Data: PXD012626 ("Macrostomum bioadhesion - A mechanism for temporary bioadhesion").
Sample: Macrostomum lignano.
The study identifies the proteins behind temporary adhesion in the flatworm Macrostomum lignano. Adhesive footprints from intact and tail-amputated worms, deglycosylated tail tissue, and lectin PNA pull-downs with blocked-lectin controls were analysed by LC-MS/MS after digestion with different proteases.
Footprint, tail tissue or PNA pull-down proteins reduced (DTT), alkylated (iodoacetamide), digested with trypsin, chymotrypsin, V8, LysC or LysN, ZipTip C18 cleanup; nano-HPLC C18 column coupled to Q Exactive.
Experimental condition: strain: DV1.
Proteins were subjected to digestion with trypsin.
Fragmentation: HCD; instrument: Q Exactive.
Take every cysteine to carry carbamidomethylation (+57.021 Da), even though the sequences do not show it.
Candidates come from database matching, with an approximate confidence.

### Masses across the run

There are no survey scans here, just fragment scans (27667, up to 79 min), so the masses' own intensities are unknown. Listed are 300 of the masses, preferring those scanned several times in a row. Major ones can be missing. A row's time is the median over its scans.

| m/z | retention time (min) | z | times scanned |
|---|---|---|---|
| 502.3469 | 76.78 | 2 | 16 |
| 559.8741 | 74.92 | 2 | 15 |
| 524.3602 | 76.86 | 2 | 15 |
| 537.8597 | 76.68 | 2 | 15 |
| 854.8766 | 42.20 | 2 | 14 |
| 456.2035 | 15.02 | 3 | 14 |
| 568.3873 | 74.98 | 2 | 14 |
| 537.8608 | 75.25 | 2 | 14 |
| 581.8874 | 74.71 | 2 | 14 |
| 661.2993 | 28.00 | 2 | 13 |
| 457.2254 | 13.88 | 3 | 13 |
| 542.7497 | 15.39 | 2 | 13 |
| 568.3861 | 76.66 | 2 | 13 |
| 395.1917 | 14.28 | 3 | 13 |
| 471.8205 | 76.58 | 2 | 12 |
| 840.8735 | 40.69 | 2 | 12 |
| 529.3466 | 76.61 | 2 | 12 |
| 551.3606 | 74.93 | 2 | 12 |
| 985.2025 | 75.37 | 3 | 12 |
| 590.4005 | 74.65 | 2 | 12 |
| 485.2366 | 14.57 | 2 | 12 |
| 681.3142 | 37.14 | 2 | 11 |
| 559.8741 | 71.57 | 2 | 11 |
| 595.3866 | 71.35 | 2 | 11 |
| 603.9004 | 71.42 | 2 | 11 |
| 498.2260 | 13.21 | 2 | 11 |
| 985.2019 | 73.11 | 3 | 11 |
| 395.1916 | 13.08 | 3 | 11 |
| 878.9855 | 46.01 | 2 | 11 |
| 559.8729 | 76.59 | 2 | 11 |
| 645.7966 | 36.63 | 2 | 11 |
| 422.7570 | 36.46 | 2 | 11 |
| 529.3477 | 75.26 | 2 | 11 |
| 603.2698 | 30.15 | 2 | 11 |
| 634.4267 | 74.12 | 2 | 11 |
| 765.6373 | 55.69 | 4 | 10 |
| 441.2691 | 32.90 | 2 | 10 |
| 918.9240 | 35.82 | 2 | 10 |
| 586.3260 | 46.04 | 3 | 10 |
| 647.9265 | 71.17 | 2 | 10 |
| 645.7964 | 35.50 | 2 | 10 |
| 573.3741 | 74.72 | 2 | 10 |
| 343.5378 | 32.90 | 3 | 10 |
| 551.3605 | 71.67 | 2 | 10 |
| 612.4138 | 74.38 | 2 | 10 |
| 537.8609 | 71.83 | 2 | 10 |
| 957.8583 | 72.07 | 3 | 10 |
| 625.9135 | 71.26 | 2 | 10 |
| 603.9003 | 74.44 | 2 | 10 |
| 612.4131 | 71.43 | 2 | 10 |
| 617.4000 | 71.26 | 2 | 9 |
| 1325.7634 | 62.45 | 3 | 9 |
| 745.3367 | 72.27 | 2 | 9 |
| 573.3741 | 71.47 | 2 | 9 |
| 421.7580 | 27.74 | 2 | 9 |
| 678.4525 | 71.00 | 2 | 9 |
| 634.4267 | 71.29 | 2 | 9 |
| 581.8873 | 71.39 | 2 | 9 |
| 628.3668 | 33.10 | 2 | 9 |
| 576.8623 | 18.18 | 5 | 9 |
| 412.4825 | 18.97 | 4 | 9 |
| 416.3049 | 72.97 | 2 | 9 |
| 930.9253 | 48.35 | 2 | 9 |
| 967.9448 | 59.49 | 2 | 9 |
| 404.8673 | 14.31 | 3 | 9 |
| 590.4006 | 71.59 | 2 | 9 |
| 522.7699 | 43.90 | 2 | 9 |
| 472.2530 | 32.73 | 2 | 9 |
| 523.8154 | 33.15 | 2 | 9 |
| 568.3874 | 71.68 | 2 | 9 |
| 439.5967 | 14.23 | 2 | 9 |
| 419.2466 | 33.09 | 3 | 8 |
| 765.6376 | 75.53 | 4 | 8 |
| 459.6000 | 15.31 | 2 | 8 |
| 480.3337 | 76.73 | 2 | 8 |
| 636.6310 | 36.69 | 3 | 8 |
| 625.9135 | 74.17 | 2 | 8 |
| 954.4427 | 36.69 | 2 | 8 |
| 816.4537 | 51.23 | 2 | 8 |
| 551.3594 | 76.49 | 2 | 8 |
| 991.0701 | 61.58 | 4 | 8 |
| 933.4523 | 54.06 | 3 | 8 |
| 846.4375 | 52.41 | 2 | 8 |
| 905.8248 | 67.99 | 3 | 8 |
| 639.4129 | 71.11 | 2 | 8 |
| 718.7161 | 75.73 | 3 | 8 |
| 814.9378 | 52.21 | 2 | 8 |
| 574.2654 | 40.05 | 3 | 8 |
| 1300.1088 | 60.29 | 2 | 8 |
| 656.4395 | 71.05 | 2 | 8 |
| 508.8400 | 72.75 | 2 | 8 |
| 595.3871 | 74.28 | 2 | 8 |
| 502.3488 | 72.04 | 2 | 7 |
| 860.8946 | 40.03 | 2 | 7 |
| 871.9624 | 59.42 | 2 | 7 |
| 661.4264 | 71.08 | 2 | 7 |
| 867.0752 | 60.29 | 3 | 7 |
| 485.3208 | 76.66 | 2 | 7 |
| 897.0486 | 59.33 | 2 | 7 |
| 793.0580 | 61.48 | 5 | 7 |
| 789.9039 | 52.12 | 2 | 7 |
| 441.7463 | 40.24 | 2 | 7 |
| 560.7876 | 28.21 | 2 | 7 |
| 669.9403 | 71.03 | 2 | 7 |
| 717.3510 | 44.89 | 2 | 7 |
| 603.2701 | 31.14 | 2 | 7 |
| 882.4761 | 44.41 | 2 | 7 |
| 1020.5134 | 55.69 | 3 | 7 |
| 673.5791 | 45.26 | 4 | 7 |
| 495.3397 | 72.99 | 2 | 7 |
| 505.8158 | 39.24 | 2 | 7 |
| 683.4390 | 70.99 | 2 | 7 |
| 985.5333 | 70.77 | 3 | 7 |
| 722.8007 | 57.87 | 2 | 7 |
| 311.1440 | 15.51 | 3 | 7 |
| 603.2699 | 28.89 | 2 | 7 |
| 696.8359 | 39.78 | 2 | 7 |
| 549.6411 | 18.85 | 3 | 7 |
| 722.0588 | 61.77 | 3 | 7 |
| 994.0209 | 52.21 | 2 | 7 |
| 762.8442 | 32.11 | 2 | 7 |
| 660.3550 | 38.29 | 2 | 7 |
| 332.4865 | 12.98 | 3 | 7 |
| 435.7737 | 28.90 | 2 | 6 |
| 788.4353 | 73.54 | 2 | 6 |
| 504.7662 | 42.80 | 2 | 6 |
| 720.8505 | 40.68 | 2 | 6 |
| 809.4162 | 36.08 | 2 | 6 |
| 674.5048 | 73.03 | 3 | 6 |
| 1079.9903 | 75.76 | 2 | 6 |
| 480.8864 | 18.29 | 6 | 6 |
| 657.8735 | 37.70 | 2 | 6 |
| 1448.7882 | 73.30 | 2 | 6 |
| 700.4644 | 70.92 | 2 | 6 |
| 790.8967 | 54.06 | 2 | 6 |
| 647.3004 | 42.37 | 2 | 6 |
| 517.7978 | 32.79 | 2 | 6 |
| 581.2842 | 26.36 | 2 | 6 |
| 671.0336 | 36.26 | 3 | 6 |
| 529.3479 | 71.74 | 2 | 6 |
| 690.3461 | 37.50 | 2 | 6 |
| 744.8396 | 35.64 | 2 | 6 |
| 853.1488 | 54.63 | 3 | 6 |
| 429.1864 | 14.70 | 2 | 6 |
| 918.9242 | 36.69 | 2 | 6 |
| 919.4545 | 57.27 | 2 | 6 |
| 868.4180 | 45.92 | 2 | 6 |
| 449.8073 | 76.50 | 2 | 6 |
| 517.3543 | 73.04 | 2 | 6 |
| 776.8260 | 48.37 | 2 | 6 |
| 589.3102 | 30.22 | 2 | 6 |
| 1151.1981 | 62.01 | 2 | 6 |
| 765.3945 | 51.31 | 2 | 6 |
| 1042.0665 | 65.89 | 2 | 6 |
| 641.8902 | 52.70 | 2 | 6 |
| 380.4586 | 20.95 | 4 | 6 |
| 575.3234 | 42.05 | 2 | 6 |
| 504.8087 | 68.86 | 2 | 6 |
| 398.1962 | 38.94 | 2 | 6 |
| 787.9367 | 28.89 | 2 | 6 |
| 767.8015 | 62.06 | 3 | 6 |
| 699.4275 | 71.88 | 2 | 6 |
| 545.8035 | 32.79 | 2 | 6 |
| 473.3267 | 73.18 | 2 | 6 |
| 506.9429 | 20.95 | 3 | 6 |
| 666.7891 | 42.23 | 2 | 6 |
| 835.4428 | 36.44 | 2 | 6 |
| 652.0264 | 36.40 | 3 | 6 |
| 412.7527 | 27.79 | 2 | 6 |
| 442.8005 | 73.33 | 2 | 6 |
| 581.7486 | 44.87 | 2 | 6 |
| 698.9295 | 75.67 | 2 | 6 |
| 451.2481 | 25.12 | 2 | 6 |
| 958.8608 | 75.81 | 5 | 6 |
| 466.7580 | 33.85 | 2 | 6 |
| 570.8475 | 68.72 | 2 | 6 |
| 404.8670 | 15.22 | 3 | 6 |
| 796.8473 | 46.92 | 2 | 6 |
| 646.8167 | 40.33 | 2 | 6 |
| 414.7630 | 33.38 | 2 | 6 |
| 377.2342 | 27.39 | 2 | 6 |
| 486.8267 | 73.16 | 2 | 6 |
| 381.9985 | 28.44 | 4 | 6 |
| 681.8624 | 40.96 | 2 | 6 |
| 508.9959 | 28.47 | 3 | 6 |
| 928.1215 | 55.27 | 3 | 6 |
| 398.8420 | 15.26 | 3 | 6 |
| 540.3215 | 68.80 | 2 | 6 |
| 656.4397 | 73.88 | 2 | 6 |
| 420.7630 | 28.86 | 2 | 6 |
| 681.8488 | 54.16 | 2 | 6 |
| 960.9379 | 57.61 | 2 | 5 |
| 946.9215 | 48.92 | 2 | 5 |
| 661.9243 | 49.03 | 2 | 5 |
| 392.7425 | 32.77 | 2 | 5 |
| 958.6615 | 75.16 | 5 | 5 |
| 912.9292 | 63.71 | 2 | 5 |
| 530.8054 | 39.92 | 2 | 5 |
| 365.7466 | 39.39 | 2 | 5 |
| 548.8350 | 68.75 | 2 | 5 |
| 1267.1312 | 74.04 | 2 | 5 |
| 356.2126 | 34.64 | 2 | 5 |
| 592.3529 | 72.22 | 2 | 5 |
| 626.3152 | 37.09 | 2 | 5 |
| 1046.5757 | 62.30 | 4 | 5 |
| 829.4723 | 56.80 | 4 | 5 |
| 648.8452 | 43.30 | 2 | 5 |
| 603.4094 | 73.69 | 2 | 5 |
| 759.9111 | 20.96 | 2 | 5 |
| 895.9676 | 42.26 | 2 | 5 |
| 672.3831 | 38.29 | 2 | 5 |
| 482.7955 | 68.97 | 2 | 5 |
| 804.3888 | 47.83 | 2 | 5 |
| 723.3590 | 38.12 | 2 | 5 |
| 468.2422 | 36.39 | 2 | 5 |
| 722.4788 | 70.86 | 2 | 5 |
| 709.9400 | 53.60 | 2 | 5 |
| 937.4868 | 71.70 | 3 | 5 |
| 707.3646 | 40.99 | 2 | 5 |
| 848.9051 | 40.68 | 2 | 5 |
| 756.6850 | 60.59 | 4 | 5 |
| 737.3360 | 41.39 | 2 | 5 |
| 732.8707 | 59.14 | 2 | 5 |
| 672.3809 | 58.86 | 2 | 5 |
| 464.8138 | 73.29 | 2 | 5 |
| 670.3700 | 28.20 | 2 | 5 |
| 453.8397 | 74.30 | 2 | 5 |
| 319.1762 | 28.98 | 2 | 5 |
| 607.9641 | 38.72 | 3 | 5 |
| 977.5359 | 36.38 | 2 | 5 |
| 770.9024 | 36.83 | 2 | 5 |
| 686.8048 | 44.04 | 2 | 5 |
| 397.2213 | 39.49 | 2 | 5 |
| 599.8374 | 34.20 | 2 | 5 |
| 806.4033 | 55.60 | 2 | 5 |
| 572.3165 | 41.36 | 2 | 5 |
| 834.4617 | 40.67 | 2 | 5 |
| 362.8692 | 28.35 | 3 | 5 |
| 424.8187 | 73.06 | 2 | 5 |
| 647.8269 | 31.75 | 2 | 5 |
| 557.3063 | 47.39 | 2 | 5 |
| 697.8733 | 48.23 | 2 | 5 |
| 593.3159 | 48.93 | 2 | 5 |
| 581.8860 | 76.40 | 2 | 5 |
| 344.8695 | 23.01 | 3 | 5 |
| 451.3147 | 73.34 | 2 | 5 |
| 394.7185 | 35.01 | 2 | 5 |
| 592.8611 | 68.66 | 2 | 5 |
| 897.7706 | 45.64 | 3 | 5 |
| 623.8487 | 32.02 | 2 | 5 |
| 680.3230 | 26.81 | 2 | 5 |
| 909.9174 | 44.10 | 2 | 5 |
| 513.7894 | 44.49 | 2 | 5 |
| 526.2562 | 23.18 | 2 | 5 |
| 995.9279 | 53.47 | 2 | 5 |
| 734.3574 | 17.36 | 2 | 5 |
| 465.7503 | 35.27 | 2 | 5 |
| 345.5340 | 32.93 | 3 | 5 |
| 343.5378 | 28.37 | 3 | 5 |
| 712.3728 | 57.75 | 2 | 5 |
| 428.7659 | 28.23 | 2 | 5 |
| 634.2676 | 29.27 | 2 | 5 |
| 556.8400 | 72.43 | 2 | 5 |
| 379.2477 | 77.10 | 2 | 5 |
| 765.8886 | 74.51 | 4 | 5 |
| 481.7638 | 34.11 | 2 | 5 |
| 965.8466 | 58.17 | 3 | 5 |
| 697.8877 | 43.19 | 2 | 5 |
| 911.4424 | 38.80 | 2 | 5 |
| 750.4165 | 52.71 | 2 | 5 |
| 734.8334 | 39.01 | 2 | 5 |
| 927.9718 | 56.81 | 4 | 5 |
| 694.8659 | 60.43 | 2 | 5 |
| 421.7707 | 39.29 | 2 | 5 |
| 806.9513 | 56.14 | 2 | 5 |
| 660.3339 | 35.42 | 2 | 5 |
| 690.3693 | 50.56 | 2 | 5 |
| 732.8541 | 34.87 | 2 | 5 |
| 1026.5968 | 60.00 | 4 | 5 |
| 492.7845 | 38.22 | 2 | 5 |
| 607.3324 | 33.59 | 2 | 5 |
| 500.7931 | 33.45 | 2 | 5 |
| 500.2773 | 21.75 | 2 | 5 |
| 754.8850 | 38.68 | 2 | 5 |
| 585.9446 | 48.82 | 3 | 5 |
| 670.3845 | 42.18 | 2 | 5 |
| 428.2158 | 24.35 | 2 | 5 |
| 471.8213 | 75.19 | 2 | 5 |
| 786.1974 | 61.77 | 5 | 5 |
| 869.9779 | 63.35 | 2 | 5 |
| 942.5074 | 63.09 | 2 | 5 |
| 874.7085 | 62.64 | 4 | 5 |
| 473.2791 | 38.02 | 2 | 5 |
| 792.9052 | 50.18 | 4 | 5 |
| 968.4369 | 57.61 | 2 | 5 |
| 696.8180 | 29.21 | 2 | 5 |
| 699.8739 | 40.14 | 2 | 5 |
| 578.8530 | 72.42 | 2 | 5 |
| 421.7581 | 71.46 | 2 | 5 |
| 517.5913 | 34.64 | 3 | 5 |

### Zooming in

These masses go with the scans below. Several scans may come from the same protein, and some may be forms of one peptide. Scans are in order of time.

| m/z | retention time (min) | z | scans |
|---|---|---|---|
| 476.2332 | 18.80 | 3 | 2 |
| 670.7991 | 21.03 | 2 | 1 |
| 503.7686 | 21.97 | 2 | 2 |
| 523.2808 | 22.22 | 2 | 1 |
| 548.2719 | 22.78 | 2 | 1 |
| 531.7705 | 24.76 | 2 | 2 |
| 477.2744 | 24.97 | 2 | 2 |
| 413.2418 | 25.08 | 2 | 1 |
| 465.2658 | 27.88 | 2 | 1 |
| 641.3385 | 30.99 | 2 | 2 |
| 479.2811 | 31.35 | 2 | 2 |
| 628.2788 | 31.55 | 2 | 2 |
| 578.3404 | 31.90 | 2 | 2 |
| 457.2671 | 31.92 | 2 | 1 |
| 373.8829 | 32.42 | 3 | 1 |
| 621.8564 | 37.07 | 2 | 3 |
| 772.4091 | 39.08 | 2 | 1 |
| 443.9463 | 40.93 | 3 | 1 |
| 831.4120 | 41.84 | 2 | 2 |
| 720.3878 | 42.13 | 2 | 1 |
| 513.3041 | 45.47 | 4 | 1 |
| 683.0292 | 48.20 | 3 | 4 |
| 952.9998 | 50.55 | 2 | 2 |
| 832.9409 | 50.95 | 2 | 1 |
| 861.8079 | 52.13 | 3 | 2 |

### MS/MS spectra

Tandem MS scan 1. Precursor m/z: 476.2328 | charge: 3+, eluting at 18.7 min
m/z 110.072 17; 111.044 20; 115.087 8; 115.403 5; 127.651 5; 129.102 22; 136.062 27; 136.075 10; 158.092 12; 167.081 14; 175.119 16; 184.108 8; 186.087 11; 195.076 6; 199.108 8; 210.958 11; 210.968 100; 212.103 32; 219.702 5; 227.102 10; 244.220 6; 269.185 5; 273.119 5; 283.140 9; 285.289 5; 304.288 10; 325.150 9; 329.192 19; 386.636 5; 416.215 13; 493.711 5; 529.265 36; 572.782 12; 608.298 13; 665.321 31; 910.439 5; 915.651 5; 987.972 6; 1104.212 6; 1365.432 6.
Peptide: PNASPESVCRPGR
Assignment confidence: 99%
Alternatives: none close
Fragment annotation:
158.092: y1-17
175.119: y1
184.108: a2
195.076: b2-17
212.103: b2
273.119: NAS internal
283.140: b3
329.192: y3
416.215: y7^2
529.265: y9^2
572.782: y10^2
608.298: y11^2
665.321: y12^2

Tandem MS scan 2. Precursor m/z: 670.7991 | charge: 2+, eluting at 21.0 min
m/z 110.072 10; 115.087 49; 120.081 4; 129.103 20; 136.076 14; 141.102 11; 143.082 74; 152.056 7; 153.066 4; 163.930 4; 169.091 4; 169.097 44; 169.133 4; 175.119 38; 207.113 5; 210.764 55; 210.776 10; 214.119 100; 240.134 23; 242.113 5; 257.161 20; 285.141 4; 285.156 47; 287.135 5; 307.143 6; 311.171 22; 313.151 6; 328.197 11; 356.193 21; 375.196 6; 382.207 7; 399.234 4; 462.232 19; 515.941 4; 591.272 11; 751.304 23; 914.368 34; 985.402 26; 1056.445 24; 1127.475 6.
Peptide: AAAAAAYCESAER
Assignment confidence: 99%
Alternatives: none close
Fragment annotation:
115.087: a2
136.076: Y immonium
143.082: b2
175.119: y1
214.119: b3
257.161: a4
285.156: b4
287.135: y2-17
328.197: a5
356.193: b5
375.196: y3
462.232: y4
591.272: y5
751.304: y6
914.368: y7
985.402: y8
1056.445: y9
1127.475: y10

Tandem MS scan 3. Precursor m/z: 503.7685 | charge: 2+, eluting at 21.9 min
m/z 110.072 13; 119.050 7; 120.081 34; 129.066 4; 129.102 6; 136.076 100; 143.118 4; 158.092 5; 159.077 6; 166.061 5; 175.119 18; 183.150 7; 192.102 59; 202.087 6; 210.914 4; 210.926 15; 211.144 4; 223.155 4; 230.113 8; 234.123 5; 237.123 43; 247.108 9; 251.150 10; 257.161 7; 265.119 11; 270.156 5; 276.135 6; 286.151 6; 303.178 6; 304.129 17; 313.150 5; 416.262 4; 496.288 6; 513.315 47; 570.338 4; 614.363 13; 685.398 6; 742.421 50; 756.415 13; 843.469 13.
Peptide: YTGATPIAGR
Assignment confidence: 99%
Alternatives: none close
Fragment annotation:
129.066: GA internal
136.076: Y immonium
158.092: y1-17
159.077: TG internal
175.119: y1
183.150: PI-28 internal
211.144: PI internal
230.113: TGA internal
237.123: a2
247.108: b2-18
257.161: y5^2
265.119: b2
286.151: y3-17
303.178: y3
304.129: b3-18
416.262: y4
496.288: y5-17
513.315: y5
614.363: y6
685.398: y7
742.421: y8
843.469: y9

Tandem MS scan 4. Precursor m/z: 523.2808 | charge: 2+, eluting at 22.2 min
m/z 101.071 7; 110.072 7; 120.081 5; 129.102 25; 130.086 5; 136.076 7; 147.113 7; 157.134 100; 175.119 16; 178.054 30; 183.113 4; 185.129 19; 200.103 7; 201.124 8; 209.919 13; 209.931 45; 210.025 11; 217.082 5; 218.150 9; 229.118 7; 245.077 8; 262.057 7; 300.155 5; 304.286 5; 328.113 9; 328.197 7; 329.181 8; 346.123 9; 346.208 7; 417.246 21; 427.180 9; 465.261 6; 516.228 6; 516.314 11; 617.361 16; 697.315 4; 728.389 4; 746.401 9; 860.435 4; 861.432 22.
Peptide: ALDETVAQAK
Assignment confidence: 99%
Alternatives: none close
Fragment annotation:
101.071: Q immonium
129.102: y1-18
130.086: y1-17
147.113: y1
157.134: a2
185.129: b2
200.103: AQ internal
201.124: y2-17
217.082: DE-28 internal
218.150: y2
229.118: LD internal
245.077: DE internal
300.155: b3
328.113: DET-18 internal
328.197: y3-18
329.181: y3-17
346.123: DET internal
346.208: y3
417.246: y4
516.314: y5
617.361: y6
728.389: y7-18
746.401: y7
861.432: y8

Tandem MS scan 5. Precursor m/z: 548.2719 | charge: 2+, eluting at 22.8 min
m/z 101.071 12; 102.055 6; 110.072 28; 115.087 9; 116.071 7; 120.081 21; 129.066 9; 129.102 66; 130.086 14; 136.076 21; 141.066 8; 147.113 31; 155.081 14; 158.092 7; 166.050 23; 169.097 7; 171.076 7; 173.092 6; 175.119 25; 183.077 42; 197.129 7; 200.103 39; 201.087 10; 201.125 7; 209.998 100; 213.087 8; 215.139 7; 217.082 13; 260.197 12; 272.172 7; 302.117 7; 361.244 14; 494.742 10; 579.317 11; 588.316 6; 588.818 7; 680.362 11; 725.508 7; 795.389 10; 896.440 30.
Peptide: AQTDTSMTLK
Assignment confidence: 99%
Alternatives: none close
Fragment annotation:
101.071: Q immonium
129.102: y1-18
130.086: y1-17
147.113: y1
183.077: b2-17
200.103: b2
260.197: y2
361.244: y3
579.317: y5
680.362: y6
795.389: y7
896.440: y8

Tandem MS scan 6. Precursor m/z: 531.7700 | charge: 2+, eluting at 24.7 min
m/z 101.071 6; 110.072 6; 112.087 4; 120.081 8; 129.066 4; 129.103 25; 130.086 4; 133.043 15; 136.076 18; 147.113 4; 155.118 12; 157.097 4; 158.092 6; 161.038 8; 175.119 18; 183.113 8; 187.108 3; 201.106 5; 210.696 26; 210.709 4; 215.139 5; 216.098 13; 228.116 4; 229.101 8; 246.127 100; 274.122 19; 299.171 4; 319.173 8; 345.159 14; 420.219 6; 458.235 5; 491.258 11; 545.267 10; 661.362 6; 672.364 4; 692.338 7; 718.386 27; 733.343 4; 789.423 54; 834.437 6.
Peptide: CLAGGLAASSR
Assignment confidence: 99%
Alternatives: none close
Fragment annotation:
101.071: AG-28 internal
112.087: R-17 immonium
129.066: AG internal
133.043: a1
158.092: y1-17
175.119: y1
274.122: b2
299.171: LAGG internal
345.159: b3
420.219: y4
491.258: y5
661.362: y7
718.386: y8
789.423: y9

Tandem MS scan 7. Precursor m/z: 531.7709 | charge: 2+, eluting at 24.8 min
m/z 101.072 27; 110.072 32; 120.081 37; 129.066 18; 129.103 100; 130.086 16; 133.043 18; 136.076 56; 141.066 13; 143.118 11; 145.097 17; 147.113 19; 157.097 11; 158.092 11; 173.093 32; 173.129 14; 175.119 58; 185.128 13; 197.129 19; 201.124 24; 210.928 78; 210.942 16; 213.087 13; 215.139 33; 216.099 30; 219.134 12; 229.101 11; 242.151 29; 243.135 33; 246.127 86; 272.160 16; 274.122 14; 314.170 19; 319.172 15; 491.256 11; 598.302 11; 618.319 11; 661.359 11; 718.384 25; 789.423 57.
The same precursor as scan 6 and at about the same time. Recurring here: that scan's b2, y1, y5, y7, y8 and y9.
Peptide: CLAGGLAASSR
Assignment confidence: 99%
Alternatives: none close
Fragment annotation:
133.043: a1
158.092: y1-17
175.119: y1
242.151: LAG internal
246.127: y5^2
274.122: b2
491.256: y5
661.359: y7
718.384: y8
789.423: y9

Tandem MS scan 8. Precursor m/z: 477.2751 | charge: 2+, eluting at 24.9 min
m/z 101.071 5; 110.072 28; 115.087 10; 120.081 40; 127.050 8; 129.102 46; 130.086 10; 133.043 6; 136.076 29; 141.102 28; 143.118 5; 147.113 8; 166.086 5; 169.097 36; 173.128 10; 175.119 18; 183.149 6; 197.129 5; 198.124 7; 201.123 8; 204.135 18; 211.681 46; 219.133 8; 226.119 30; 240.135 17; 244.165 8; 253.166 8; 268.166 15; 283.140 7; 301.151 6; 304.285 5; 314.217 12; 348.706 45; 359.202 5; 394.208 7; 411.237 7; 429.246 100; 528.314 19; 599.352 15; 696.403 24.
Peptide: GSLPAVPQGK
Assignment confidence: 99%
Alternatives: none close
Fragment annotation:
101.071: Q immonium
127.050: b2-18
129.102: y1-18
130.086: y1-17
147.113: y1
204.135: y2
240.135: b3-18
268.166: PAV internal
283.140: PQG internal
348.706: y7^2
411.237: y4-18
429.246: y4
528.314: y5
599.352: y6
696.403: y7

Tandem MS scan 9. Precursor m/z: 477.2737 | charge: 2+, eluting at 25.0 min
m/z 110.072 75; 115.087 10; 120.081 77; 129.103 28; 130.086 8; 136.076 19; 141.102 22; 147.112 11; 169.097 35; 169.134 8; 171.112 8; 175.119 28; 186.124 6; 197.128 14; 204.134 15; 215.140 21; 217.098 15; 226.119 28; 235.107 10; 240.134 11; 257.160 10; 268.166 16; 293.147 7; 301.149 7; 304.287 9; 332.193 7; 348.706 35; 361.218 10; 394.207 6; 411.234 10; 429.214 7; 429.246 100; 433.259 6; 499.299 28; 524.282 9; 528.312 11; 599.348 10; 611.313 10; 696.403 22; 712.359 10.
Same precursor as scan 8 and at about the same time. Shared peaks include that scan's y1, y2, y4, y5, y6, y7 and y7^2.
Peptide: GSLPAVPQGK
Assignment confidence: 99%
Alternatives: none close
Fragment annotation:
129.103: y1-18
130.086: y1-17
147.112: y1
186.124: y2-18
204.134: y2
240.134: b3-18
268.166: PAV internal
332.193: y3
348.706: y7^2
411.234: y4-18
429.246: y4
528.312: y5
599.348: y6
696.403: y7

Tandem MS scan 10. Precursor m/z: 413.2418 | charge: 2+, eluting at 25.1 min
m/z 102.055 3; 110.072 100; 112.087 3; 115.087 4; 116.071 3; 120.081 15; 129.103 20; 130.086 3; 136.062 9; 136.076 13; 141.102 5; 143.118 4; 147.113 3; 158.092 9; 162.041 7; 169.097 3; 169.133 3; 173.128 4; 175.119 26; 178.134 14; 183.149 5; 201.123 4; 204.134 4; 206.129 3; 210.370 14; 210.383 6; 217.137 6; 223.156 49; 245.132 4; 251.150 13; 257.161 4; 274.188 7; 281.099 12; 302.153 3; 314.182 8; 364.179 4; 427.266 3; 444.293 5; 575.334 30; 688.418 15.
Peptide: HIMLGVR
Assignment confidence: 99%
Alternatives: none close
Fragment annotation:
110.072: H immonium
112.087: R-17 immonium
158.092: y1-17
175.119: y1
217.137: IM-28 internal
223.156: a2
245.132: IM internal
251.150: b2
257.161: y2-17
274.188: y2
302.153: MLG internal
314.182: y3-17
364.179: b3-18
427.266: y4-17
444.293: y4
575.334: y5
688.418: y6

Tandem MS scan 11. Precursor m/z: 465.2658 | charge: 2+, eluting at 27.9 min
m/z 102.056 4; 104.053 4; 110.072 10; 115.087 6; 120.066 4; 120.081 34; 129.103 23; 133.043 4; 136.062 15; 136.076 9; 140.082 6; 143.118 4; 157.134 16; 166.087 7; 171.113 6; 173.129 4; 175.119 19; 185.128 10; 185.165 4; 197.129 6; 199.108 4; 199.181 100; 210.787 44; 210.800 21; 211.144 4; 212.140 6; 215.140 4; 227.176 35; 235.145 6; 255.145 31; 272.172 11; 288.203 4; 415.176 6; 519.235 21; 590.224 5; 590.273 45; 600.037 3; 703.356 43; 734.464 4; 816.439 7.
Peptide: LLIASCPR
Assignment confidence: 98%
Alternatives: none close
Fragment annotation:
133.043: C(cam) immonium
157.134: IA-28 internal
175.119: y1
185.128: IA internal
199.181: a2
227.176: b2
255.145: y2-17
272.172: y2
415.176: y3-17
519.235: y4
590.273: y5
703.356: y6
816.439: y7

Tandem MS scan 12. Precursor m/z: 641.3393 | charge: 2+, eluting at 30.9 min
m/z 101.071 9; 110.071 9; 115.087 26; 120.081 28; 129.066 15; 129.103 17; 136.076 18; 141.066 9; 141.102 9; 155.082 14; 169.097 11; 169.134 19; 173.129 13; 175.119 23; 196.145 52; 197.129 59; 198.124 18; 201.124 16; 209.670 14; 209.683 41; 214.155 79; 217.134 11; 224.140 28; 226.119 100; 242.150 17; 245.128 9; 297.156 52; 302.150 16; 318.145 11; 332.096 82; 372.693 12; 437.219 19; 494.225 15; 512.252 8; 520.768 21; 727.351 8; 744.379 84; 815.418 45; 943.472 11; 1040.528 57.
Peptide: QLPQAPASQWR
Assignment confidence: 99%
Alternatives: none close
Fragment annotation:
101.071: a1
175.119: y1
214.155: a2
224.140: b2-18
242.150: b2
297.156: PQA internal
372.693: y6^2
512.252: y9-17^2
520.768: y9^2
727.351: y6-17
744.379: y6
815.418: y7
943.472: y8
1040.528: y9

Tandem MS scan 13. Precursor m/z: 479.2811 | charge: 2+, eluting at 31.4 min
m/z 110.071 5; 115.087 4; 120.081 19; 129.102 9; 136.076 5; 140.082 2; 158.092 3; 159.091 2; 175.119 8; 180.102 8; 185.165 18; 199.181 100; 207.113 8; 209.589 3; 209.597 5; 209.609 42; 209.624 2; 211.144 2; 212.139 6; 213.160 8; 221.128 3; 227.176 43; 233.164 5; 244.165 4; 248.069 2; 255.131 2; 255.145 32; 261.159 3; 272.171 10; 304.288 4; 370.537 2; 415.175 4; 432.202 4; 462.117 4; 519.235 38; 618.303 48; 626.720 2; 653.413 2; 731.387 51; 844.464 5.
Peptide: LLIVSCPR
Assignment confidence: 99%
Alternatives: none close
Fragment annotation:
158.092: y1-17
175.119: y1
185.165: IV-28 internal
199.181: a2
213.160: IV internal
227.176: b2
248.069: SC internal
255.145: y2-17
272.171: y2
415.175: y3-17
432.202: y3
519.235: y4
618.303: y5
731.387: y6
844.464: y7

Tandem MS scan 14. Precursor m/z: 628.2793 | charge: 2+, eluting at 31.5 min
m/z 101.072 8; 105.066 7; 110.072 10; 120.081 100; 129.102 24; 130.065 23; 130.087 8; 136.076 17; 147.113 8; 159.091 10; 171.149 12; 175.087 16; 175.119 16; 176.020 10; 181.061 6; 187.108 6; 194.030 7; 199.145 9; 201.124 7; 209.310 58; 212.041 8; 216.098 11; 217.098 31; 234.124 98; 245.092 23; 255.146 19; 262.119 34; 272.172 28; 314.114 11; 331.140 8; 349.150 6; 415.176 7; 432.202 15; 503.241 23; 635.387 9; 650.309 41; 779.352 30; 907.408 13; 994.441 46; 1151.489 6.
Peptide: NFSQEFACPR
Assignment confidence: 99%
Alternatives: none close
Fragment annotation:
101.072: Q immonium
120.081: F immonium
175.119: y1
216.098: SQ internal
234.124: a2
245.092: b2-17
255.146: y2-17
262.119: b2
272.172: y2
331.140: b3-18
349.150: b3
415.176: y3-17
432.202: y3
503.241: y4
650.309: y5
779.352: y6
907.408: y7
994.441: y8

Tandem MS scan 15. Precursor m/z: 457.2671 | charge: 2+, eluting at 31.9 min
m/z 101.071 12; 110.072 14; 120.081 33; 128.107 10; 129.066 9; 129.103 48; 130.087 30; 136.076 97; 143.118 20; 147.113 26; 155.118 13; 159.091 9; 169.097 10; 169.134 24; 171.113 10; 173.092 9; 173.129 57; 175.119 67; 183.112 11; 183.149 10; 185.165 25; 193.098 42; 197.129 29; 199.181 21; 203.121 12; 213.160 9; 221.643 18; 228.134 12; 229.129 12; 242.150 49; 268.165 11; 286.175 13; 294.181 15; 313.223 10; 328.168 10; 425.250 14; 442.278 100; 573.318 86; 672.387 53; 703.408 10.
Peptide: AGLVMPVAR
Assignment confidence: 99%
Alternatives: none close
Fragment annotation:
101.071: a2
129.066: b2
175.119: y1
221.643: y4^2
229.129: y2-17
242.150: b3
268.165: PVA internal
328.168: VMP internal
425.250: y4-17
442.278: y4
573.318: y5
672.387: y6

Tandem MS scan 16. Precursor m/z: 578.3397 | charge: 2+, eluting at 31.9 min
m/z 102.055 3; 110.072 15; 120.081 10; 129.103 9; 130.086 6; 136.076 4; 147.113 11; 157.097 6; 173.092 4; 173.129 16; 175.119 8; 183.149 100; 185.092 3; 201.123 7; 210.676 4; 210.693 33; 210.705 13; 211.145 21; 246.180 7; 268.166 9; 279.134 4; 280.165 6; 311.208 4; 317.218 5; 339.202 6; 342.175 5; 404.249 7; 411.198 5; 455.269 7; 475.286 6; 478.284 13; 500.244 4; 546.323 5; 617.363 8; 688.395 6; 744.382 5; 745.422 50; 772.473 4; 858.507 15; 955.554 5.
Peptide: LSPIGAAAASAVK
Assignment confidence: 99%
Alternatives: none close
Fragment annotation:
129.103: y1-18
130.086: y1-17
147.113: y1
173.129: a2
201.123: b2
246.180: y2
268.166: PIG internal
280.165: b3-18
317.218: y3
339.202: PIGA internal
404.249: y4
475.286: y5
478.284: y11^2
546.323: y6
617.363: y7
688.395: y8
745.422: y9
858.507: y10
955.554: y11

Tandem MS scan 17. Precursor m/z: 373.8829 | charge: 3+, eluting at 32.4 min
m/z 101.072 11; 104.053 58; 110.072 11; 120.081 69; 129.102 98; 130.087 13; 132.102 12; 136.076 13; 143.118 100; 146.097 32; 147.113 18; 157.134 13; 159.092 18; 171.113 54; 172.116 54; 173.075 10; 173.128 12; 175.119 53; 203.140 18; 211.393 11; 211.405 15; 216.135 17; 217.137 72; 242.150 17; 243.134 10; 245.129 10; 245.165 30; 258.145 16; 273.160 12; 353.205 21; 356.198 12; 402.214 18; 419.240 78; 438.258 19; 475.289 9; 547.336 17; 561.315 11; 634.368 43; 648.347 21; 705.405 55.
Peptide: MLGLASKPFR
Assignment confidence: 99%
Alternatives: none close
Fragment annotation:
104.053: M immonium
120.081: F immonium
143.118: LG-28 internal
171.113: LG internal
175.119: y1
216.135: SK internal
217.137: a2
242.150: GLA internal
245.129: b2
353.205: y6^2
402.214: y3-17
419.240: y3
438.258: y8^2
547.336: y4
634.368: y5
705.405: y6

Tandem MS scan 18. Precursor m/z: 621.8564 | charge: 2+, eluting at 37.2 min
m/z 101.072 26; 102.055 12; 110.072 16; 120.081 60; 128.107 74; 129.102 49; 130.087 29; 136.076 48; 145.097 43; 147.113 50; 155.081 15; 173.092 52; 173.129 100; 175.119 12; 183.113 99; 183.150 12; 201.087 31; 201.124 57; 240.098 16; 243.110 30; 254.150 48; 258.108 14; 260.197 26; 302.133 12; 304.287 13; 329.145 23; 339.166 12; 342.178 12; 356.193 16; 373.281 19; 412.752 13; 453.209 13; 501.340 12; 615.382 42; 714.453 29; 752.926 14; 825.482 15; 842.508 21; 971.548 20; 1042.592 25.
Peptide: VTAEQVNQLLK
Assignment confidence: 99%
Alternatives: none close
Fragment annotation:
101.072: Q immonium
102.055: E immonium
129.102: y1-18
130.087: y1-17
145.097: TA-28 internal
147.113: y1
155.081: TA-18 internal
173.092: TA internal
173.129: a2
183.113: b2-18
201.087: AE internal
201.124: b2
240.098: EQ-18 internal
243.110: NQ internal
254.150: b3-18
258.108: EQ internal
260.197: y2
302.133: TAE internal
329.145: AEQ internal
342.178: QVN internal
356.193: NQL internal
373.281: y3
501.340: y4
615.382: y5
714.453: y6
825.482: y7-17
842.508: y7
971.548: y8
1042.592: y9

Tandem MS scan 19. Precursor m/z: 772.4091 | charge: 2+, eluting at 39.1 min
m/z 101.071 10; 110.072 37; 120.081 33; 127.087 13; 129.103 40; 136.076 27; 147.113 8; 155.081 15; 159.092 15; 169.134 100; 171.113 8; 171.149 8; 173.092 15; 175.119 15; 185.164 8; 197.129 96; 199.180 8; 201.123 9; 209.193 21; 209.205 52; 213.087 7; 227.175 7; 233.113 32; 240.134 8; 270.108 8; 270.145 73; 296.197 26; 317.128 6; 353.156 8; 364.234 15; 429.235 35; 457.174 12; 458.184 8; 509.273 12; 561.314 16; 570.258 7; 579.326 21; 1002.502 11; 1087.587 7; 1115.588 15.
Peptide: LLHSQPGPDGIPVVD
Assignment confidence: 90%
Alternatives: none close
Fragment annotation:
101.071: Q immonium
110.072: H immonium
199.180: a2
227.175: b2
233.113: y2
270.108: GPD internal
296.197: PVV internal
353.156: HSQ internal
364.234: b3
429.235: y4
561.314: b5-18
579.326: b5
1002.502: b10
1087.587: a11
1115.588: b11

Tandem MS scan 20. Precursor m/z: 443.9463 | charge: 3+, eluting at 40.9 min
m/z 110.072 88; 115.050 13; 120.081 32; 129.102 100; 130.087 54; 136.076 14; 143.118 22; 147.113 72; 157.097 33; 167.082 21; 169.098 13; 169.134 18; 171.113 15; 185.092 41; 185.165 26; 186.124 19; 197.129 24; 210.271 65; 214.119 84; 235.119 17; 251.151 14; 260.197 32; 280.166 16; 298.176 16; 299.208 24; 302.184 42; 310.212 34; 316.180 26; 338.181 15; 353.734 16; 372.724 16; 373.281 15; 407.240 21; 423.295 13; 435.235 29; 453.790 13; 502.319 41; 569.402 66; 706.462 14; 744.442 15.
Peptide: GGVLPSIHPVLLK
Assignment confidence: 99%
Alternatives: none close
Fragment annotation:
110.072: H immonium
115.050: b2
129.102: y1-18
130.087: y1-17
147.113: y1
157.097: GV internal
167.082: PS-18 internal
169.134: PV-28 internal
185.092: PS internal
186.124: a3
197.129: PV internal
214.119: b3
235.119: HP internal
251.151: IH internal
260.197: y2
280.166: LPS-18 internal
298.176: LPS internal
310.212: VLP internal
338.181: SIH internal
353.734: y6^2
373.281: y3
423.295: PVLL internal
435.235: PSIH internal
453.790: y8^2
502.319: y9^2
569.402: y5
706.462: y6

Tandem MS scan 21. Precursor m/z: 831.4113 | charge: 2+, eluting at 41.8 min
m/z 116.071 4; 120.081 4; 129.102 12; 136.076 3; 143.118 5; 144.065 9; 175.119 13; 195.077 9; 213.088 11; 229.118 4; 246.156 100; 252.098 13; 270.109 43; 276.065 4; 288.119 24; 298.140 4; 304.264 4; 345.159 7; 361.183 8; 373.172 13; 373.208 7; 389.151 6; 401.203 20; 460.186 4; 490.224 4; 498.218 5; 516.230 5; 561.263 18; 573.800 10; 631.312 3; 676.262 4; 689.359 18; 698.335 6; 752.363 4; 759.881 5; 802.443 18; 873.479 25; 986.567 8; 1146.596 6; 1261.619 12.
Peptide: [Acetyl]-TSGIDCLALKAEDAR
Assignment confidence: 99%
Alternatives: none close
Fragment annotation:
116.071: a1
144.065: b1
175.119: y1
213.088: b2-18
229.118: ID internal
246.156: y2
270.109: b3-18
276.065: DC internal
288.119: b3
345.159: CLA internal
361.183: y3
373.172: SGID internal
373.208: a4
389.151: IDC internal
401.203: b4
460.186: DCLA internal
490.224: y4
498.218: b5-18
516.230: b5
561.263: y5
573.800: y10^2
631.312: y11^2
676.262: b6
689.359: y6
759.881: y14^2
802.443: y7
873.479: y8
986.567: y9
1146.596: y10
1261.619: y11

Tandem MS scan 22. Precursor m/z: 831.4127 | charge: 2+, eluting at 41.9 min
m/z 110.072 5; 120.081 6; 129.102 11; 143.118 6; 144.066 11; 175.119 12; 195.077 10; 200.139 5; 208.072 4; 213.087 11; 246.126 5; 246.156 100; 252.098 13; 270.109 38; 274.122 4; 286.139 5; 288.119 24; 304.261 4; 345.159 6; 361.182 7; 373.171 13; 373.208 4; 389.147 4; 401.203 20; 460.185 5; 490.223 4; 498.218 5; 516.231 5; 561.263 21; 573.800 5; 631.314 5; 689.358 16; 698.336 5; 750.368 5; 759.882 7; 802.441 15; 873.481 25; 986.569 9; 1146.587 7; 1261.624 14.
The same precursor as scan 21 and at about the same time. Recurring here: that scan's y7, y8, y9, y10, y10^2, y11, y11^2 and y14^2.
Peptide: [Acetyl]-TSGIDCLALKAEDAR
Assignment confidence: 99%
Alternatives: none close
Fragment annotation:
144.066: b1
175.119: y1
200.139: KA internal
213.087: b2-18
246.126: CL-28 internal
246.156: y2
270.109: b3-18
274.122: CL internal
286.139: GID internal
288.119: b3
345.159: CLA internal
361.182: y3
373.171: SGID internal
373.208: a4
389.147: IDC internal
401.203: b4
460.185: DCLA internal
490.223: y4
498.218: b5-18
516.231: b5
561.263: y5
573.800: y10^2
631.314: y11^2
689.358: y6
759.882: y14^2
802.441: y7
873.481: y8
986.569: y9
1146.587: y10
1261.624: y11

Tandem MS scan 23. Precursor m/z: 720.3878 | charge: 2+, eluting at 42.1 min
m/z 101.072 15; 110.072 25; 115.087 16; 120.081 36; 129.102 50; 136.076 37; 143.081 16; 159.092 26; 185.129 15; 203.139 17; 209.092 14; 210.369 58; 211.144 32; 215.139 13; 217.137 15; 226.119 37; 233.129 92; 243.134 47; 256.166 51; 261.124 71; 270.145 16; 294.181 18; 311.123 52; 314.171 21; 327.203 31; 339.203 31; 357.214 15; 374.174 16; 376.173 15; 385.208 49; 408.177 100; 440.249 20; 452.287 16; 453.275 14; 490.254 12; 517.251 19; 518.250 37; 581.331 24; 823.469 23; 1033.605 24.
Peptide: unknown

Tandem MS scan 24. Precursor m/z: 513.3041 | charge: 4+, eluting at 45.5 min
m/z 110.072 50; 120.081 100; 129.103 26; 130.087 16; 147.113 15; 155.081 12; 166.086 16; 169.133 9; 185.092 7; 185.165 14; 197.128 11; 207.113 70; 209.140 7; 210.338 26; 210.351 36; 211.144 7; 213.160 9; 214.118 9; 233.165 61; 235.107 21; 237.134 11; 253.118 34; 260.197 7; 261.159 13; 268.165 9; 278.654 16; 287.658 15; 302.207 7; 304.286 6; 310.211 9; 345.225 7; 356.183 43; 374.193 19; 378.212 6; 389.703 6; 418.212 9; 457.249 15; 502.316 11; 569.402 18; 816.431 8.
Relative to scan 20, this peptide measures about 720.37 Da heavier. Shared peaks include that scan's y1, y2, y5 and y9^2.
Peptide: HVHISFGGVLPSIHPVLLK
Assignment confidence: 99%
Alternatives: none close
Fragment annotation:
110.072: H immonium
120.081: F immonium
129.103: y1-18
130.087: y1-17
147.113: y1
169.133: PV-28 internal
185.092: PS internal
185.165: VL-28 internal
197.128: PV internal
207.113: SF-28 internal
209.140: a2
211.144: LP internal
213.160: VL internal
214.118: GGV internal
235.107: SF internal
237.134: b2
260.197: y2
278.654: b5-18^2
287.658: b5^2
310.211: VLP internal
356.183: b3-18
374.193: b3
389.703: b7^2
418.212: b8^2
502.316: y9^2
569.402: y5

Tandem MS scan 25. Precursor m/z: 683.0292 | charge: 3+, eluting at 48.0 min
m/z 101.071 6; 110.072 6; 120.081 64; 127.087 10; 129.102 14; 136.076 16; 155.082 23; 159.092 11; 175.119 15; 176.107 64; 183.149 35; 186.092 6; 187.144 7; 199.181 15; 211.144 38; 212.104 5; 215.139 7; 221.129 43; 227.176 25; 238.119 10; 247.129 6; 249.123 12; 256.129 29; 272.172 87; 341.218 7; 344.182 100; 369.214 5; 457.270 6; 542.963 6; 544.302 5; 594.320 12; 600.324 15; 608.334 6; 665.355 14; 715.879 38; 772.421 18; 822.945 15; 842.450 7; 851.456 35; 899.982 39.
Peptide: FTPGTLTNQIQAAFREPR
Assignment confidence: 99%
Alternatives: none close
Fragment annotation:
101.071: Q immonium
120.081: F immonium
127.087: PG-28 internal
155.082: PG internal
175.119: y1
187.144: TL-28 internal
215.139: TL internal
221.129: a2
238.119: TPG-18 internal
249.123: b2
256.129: TPG internal
272.172: y2
344.182: y5-17^2
369.214: PGTL internal
544.302: y9^2
600.324: y16^3
608.334: y10^2
665.355: y11^2
715.879: y12^2
772.421: y13^2
822.945: y14^2
842.450: y15-18^2
851.456: y15^2
899.982: y16^2

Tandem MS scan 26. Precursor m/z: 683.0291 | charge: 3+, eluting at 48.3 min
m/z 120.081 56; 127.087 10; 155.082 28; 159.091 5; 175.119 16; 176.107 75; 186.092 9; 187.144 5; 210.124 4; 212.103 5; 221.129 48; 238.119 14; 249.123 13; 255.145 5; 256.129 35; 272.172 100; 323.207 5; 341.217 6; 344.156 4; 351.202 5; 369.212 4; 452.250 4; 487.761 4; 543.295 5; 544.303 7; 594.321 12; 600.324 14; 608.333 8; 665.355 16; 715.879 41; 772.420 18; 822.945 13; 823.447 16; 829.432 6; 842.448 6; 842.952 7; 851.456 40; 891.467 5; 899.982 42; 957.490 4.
Same precursor as scan 25 and at about the same time. Recurring here: that scan's y10^2, y11^2, y12^2, y13^2, y14^2, y15^2, y16^2 and y16^3.
Peptide: FTPGTLTNQIQAAFREPR
Assignment confidence: 99%
Alternatives: none close
Fragment annotation:
120.081: F immonium
127.087: PG-28 internal
155.082: PG internal
175.119: y1
221.129: a2
238.119: TPG-18 internal
249.123: b2
255.145: y2-17
256.129: TPG internal
272.172: y2
344.156: TNQ internal
369.212: PGTL internal
487.761: y8^2
544.303: y9^2
600.324: y16^3
608.333: y10^2
665.355: y11^2
715.879: y12^2
772.420: y13^2
822.945: y14^2
823.447: y14^2 isotope
829.432: y7-17
842.448: y15-18^2
842.952: y15-18^2 isotope
851.456: y15^2
891.467: y16-17^2
899.982: y16^2
957.490: y8-17

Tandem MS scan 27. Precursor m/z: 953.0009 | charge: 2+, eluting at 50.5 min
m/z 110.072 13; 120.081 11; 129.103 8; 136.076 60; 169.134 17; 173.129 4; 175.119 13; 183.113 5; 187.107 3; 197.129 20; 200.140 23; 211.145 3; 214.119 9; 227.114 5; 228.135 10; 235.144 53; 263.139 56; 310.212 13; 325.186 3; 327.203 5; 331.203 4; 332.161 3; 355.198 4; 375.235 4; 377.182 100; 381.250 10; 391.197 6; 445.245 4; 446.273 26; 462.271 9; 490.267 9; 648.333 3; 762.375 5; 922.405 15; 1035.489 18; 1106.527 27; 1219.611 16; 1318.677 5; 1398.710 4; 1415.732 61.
Peptide: YVNLPVIALCNSDASLR
Assignment confidence: 99%
Alternatives: none close
Fragment annotation:
136.076: Y immonium
169.134: PV-28 internal
175.119: y1
197.129: PV internal
200.140: NL-28 internal
211.145: LP internal
214.119: VN internal
228.135: NL internal
235.144: a2
263.139: b2
310.212: LPV internal
325.186: NLP internal
327.203: VNL internal
375.235: y3
377.182: b3
381.250: PVIA internal
446.273: y4
462.271: a4
490.267: b4
648.333: y6
762.375: y7
922.405: y8
1035.489: y9
1106.527: y10
1219.611: y11
1318.677: y12
1398.710: y13-17
1415.732: y13

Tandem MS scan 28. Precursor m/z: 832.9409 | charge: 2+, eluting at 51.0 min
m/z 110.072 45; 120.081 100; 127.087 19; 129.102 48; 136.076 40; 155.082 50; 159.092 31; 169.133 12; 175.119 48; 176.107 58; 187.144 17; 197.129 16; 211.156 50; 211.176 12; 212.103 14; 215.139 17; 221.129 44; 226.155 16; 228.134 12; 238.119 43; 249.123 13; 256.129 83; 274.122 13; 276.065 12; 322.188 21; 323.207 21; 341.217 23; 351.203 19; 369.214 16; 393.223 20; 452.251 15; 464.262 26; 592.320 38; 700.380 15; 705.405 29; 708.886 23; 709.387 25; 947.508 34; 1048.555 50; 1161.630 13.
Against scan 26, the neutral mass is about 382.20 Da lighter. The peaks in common include that scan's b2 and y1. Moved by the same mass, divided by the ion's charge: that scan's y16^2 to 708.886 (y13^2 here).
Peptide: FTPGTLTNQIQAAFR
Assignment confidence: 99%
Alternatives: none close
Fragment annotation:
120.081: F immonium
175.119: y1
221.129: a2
238.119: TPG-18 internal
249.123: b2
256.129: TPG internal
322.188: y2
369.214: PGTL internal
393.223: y3
464.262: y4
592.320: y5
705.405: y6
708.886: y13^2
709.387: y13^2 isotope
947.508: y8
1048.555: y9
1161.630: y10

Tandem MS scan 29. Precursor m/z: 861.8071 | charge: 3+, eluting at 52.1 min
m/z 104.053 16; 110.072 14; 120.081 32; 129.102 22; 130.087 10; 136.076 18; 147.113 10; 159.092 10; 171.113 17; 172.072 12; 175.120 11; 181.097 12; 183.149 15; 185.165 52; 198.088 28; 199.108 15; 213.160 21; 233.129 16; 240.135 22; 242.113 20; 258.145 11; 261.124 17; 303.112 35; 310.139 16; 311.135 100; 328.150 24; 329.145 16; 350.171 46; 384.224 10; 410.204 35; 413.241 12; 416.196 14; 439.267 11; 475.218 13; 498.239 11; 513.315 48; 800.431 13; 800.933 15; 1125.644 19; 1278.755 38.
Peptide: LVNGMLVASVPTEFPAYHVQLAVK
Assignment confidence: 60%
Alternatives: other (40%)
Fragment annotation:
104.053: M immonium
110.072: H immonium
120.081: F immonium
129.102: y1-18
130.087: y1-17
136.076: Y immonium
147.113: y1
185.165: a2
213.160: b2
240.135: VAS-18 internal
258.145: VAS internal
303.112: NGM internal
310.139: PTE-18 internal
328.150: PTE internal
384.224: b4
416.196: NGML internal
475.218: PTEF internal
498.239: b5-17
800.431: y14^2
800.933: y14^2 isotope
1125.644: y10

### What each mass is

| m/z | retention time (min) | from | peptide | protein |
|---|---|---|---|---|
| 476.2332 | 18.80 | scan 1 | PNASPESVCRPGR | Pacifastin domain-containing protein (A0A1I8G3C6) |
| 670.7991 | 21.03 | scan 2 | AAAAAAYCESAER | Pacifastin domain-containing protein (A0A1I8G3C6) |
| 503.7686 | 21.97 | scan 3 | YTGATPIAGR | 40S ribosomal protein SA (A0A267G4W3) |
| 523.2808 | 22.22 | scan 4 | ALDETVAQAK | UspA domain-containing protein (A0A267DXQ3) |
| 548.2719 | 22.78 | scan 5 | AQTDTSMTLK | Peptidase M16 inactive domain protein (A0A1I8J1B0) |
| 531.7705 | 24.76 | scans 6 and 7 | CLAGGLAASSR | Pacifastin domain-containing protein (A0A1I8G3C6) |
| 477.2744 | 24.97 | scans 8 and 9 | GSLPAVPQGK | Histone H2A (A0A1I8IR38) |
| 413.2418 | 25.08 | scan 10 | HIMLGVR | Histone H2A (A0A1I8IR38) |
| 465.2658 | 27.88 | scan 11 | LLIASCPR | a variant or close relative of 40S ribosomal protein SA (A0A267G4W3) |
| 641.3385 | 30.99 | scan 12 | QLPQAPASQWR | Peptidase M16 inactive domain protein (A0A1I8J1B0) |
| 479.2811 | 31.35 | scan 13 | LLIVSCPR | 40S ribosomal protein SA (A0A267G4W3) |
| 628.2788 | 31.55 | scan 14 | NFSQEFACPR | Pacifastin domain-containing protein (A0A1I8G3C6) |
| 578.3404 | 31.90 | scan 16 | LSPIGAAAASAVK | Peptidase M16 inactive domain protein (A0A1I8J1B0) |
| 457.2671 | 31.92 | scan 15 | AGLVMPVAR | Histone H2A (A0A1I8IR38) |
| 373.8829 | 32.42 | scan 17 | MLGLASKPFR | Peptidase M16 inactive domain protein (A0A1I8J1B0) |
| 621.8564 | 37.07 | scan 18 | VTAEQVNQLLK | Peptidase M16 inactive domain protein (A0A1I8J1B0) |
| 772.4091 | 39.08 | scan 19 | LLHSQPGPDGIPVVD | Peptidase M16 inactive domain protein (A0A1I8J1B0) |
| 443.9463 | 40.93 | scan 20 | GGVLPSIHPVLLK | Histone H2A (A0A1I8IR38) |
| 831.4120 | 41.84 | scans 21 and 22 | [Acetyl]-TSGIDCLALKAEDAR | 40S ribosomal protein SA (A0A267G4W3) |
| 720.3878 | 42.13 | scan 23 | unlabelled | - |
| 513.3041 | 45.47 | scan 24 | HVHISFGGVLPSIHPVLLK | Histone H2A (A0A1I8IR38) |
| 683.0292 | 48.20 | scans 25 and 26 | FTPGTLTNQIQAAFREPR | 40S ribosomal protein SA (A0A267G4W3) |
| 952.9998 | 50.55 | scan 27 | YVNLPVIALCNSDASLR | 40S ribosomal protein SA (A0A267G4W3) |
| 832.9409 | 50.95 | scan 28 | FTPGTLTNQIQAAFR | 40S ribosomal protein SA (A0A267G4W3) |
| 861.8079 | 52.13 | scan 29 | LVNGMLVASVPTEFPAYHVQLAVK (uncertain) | Peptidase M16 inactive domain protein (A0A1I8J1B0), if the peptide is right |

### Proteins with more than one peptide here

- Scans 1, 2, 6, 7 and 14: 4 peptides of Pacifastin domain-containing protein (A0A1I8G3C6). These scans cover residues 53-63, 97-109, 179-188 and 236-248 of its 325 residues.
- Scans 3, 11, 13, 21, 22, 25, 26, 27 and 28: 7 peptides of 40S ribosomal protein SA (BOX15_Mlig029035g3, A0A267G4W3) or of its close relatives.
- Scans 5, 12, 16, 17, 18 and 19: 6 peptides of Peptidase M16 inactive domain protein (A0A1I8J1B0). These scans cover residues 26-35, 134-143, 295-305, 357-369, 453-467 and 478-488 of its 513 residues. Scan 29 may belong here too.
- Scans 8, 9, 10, 15, 20 and 24: 5 peptides of Histone H2A (A0A1I8IR38). These scans cover residues 25-33, 86-92, 103-121 and 124-133 of its 135 residues.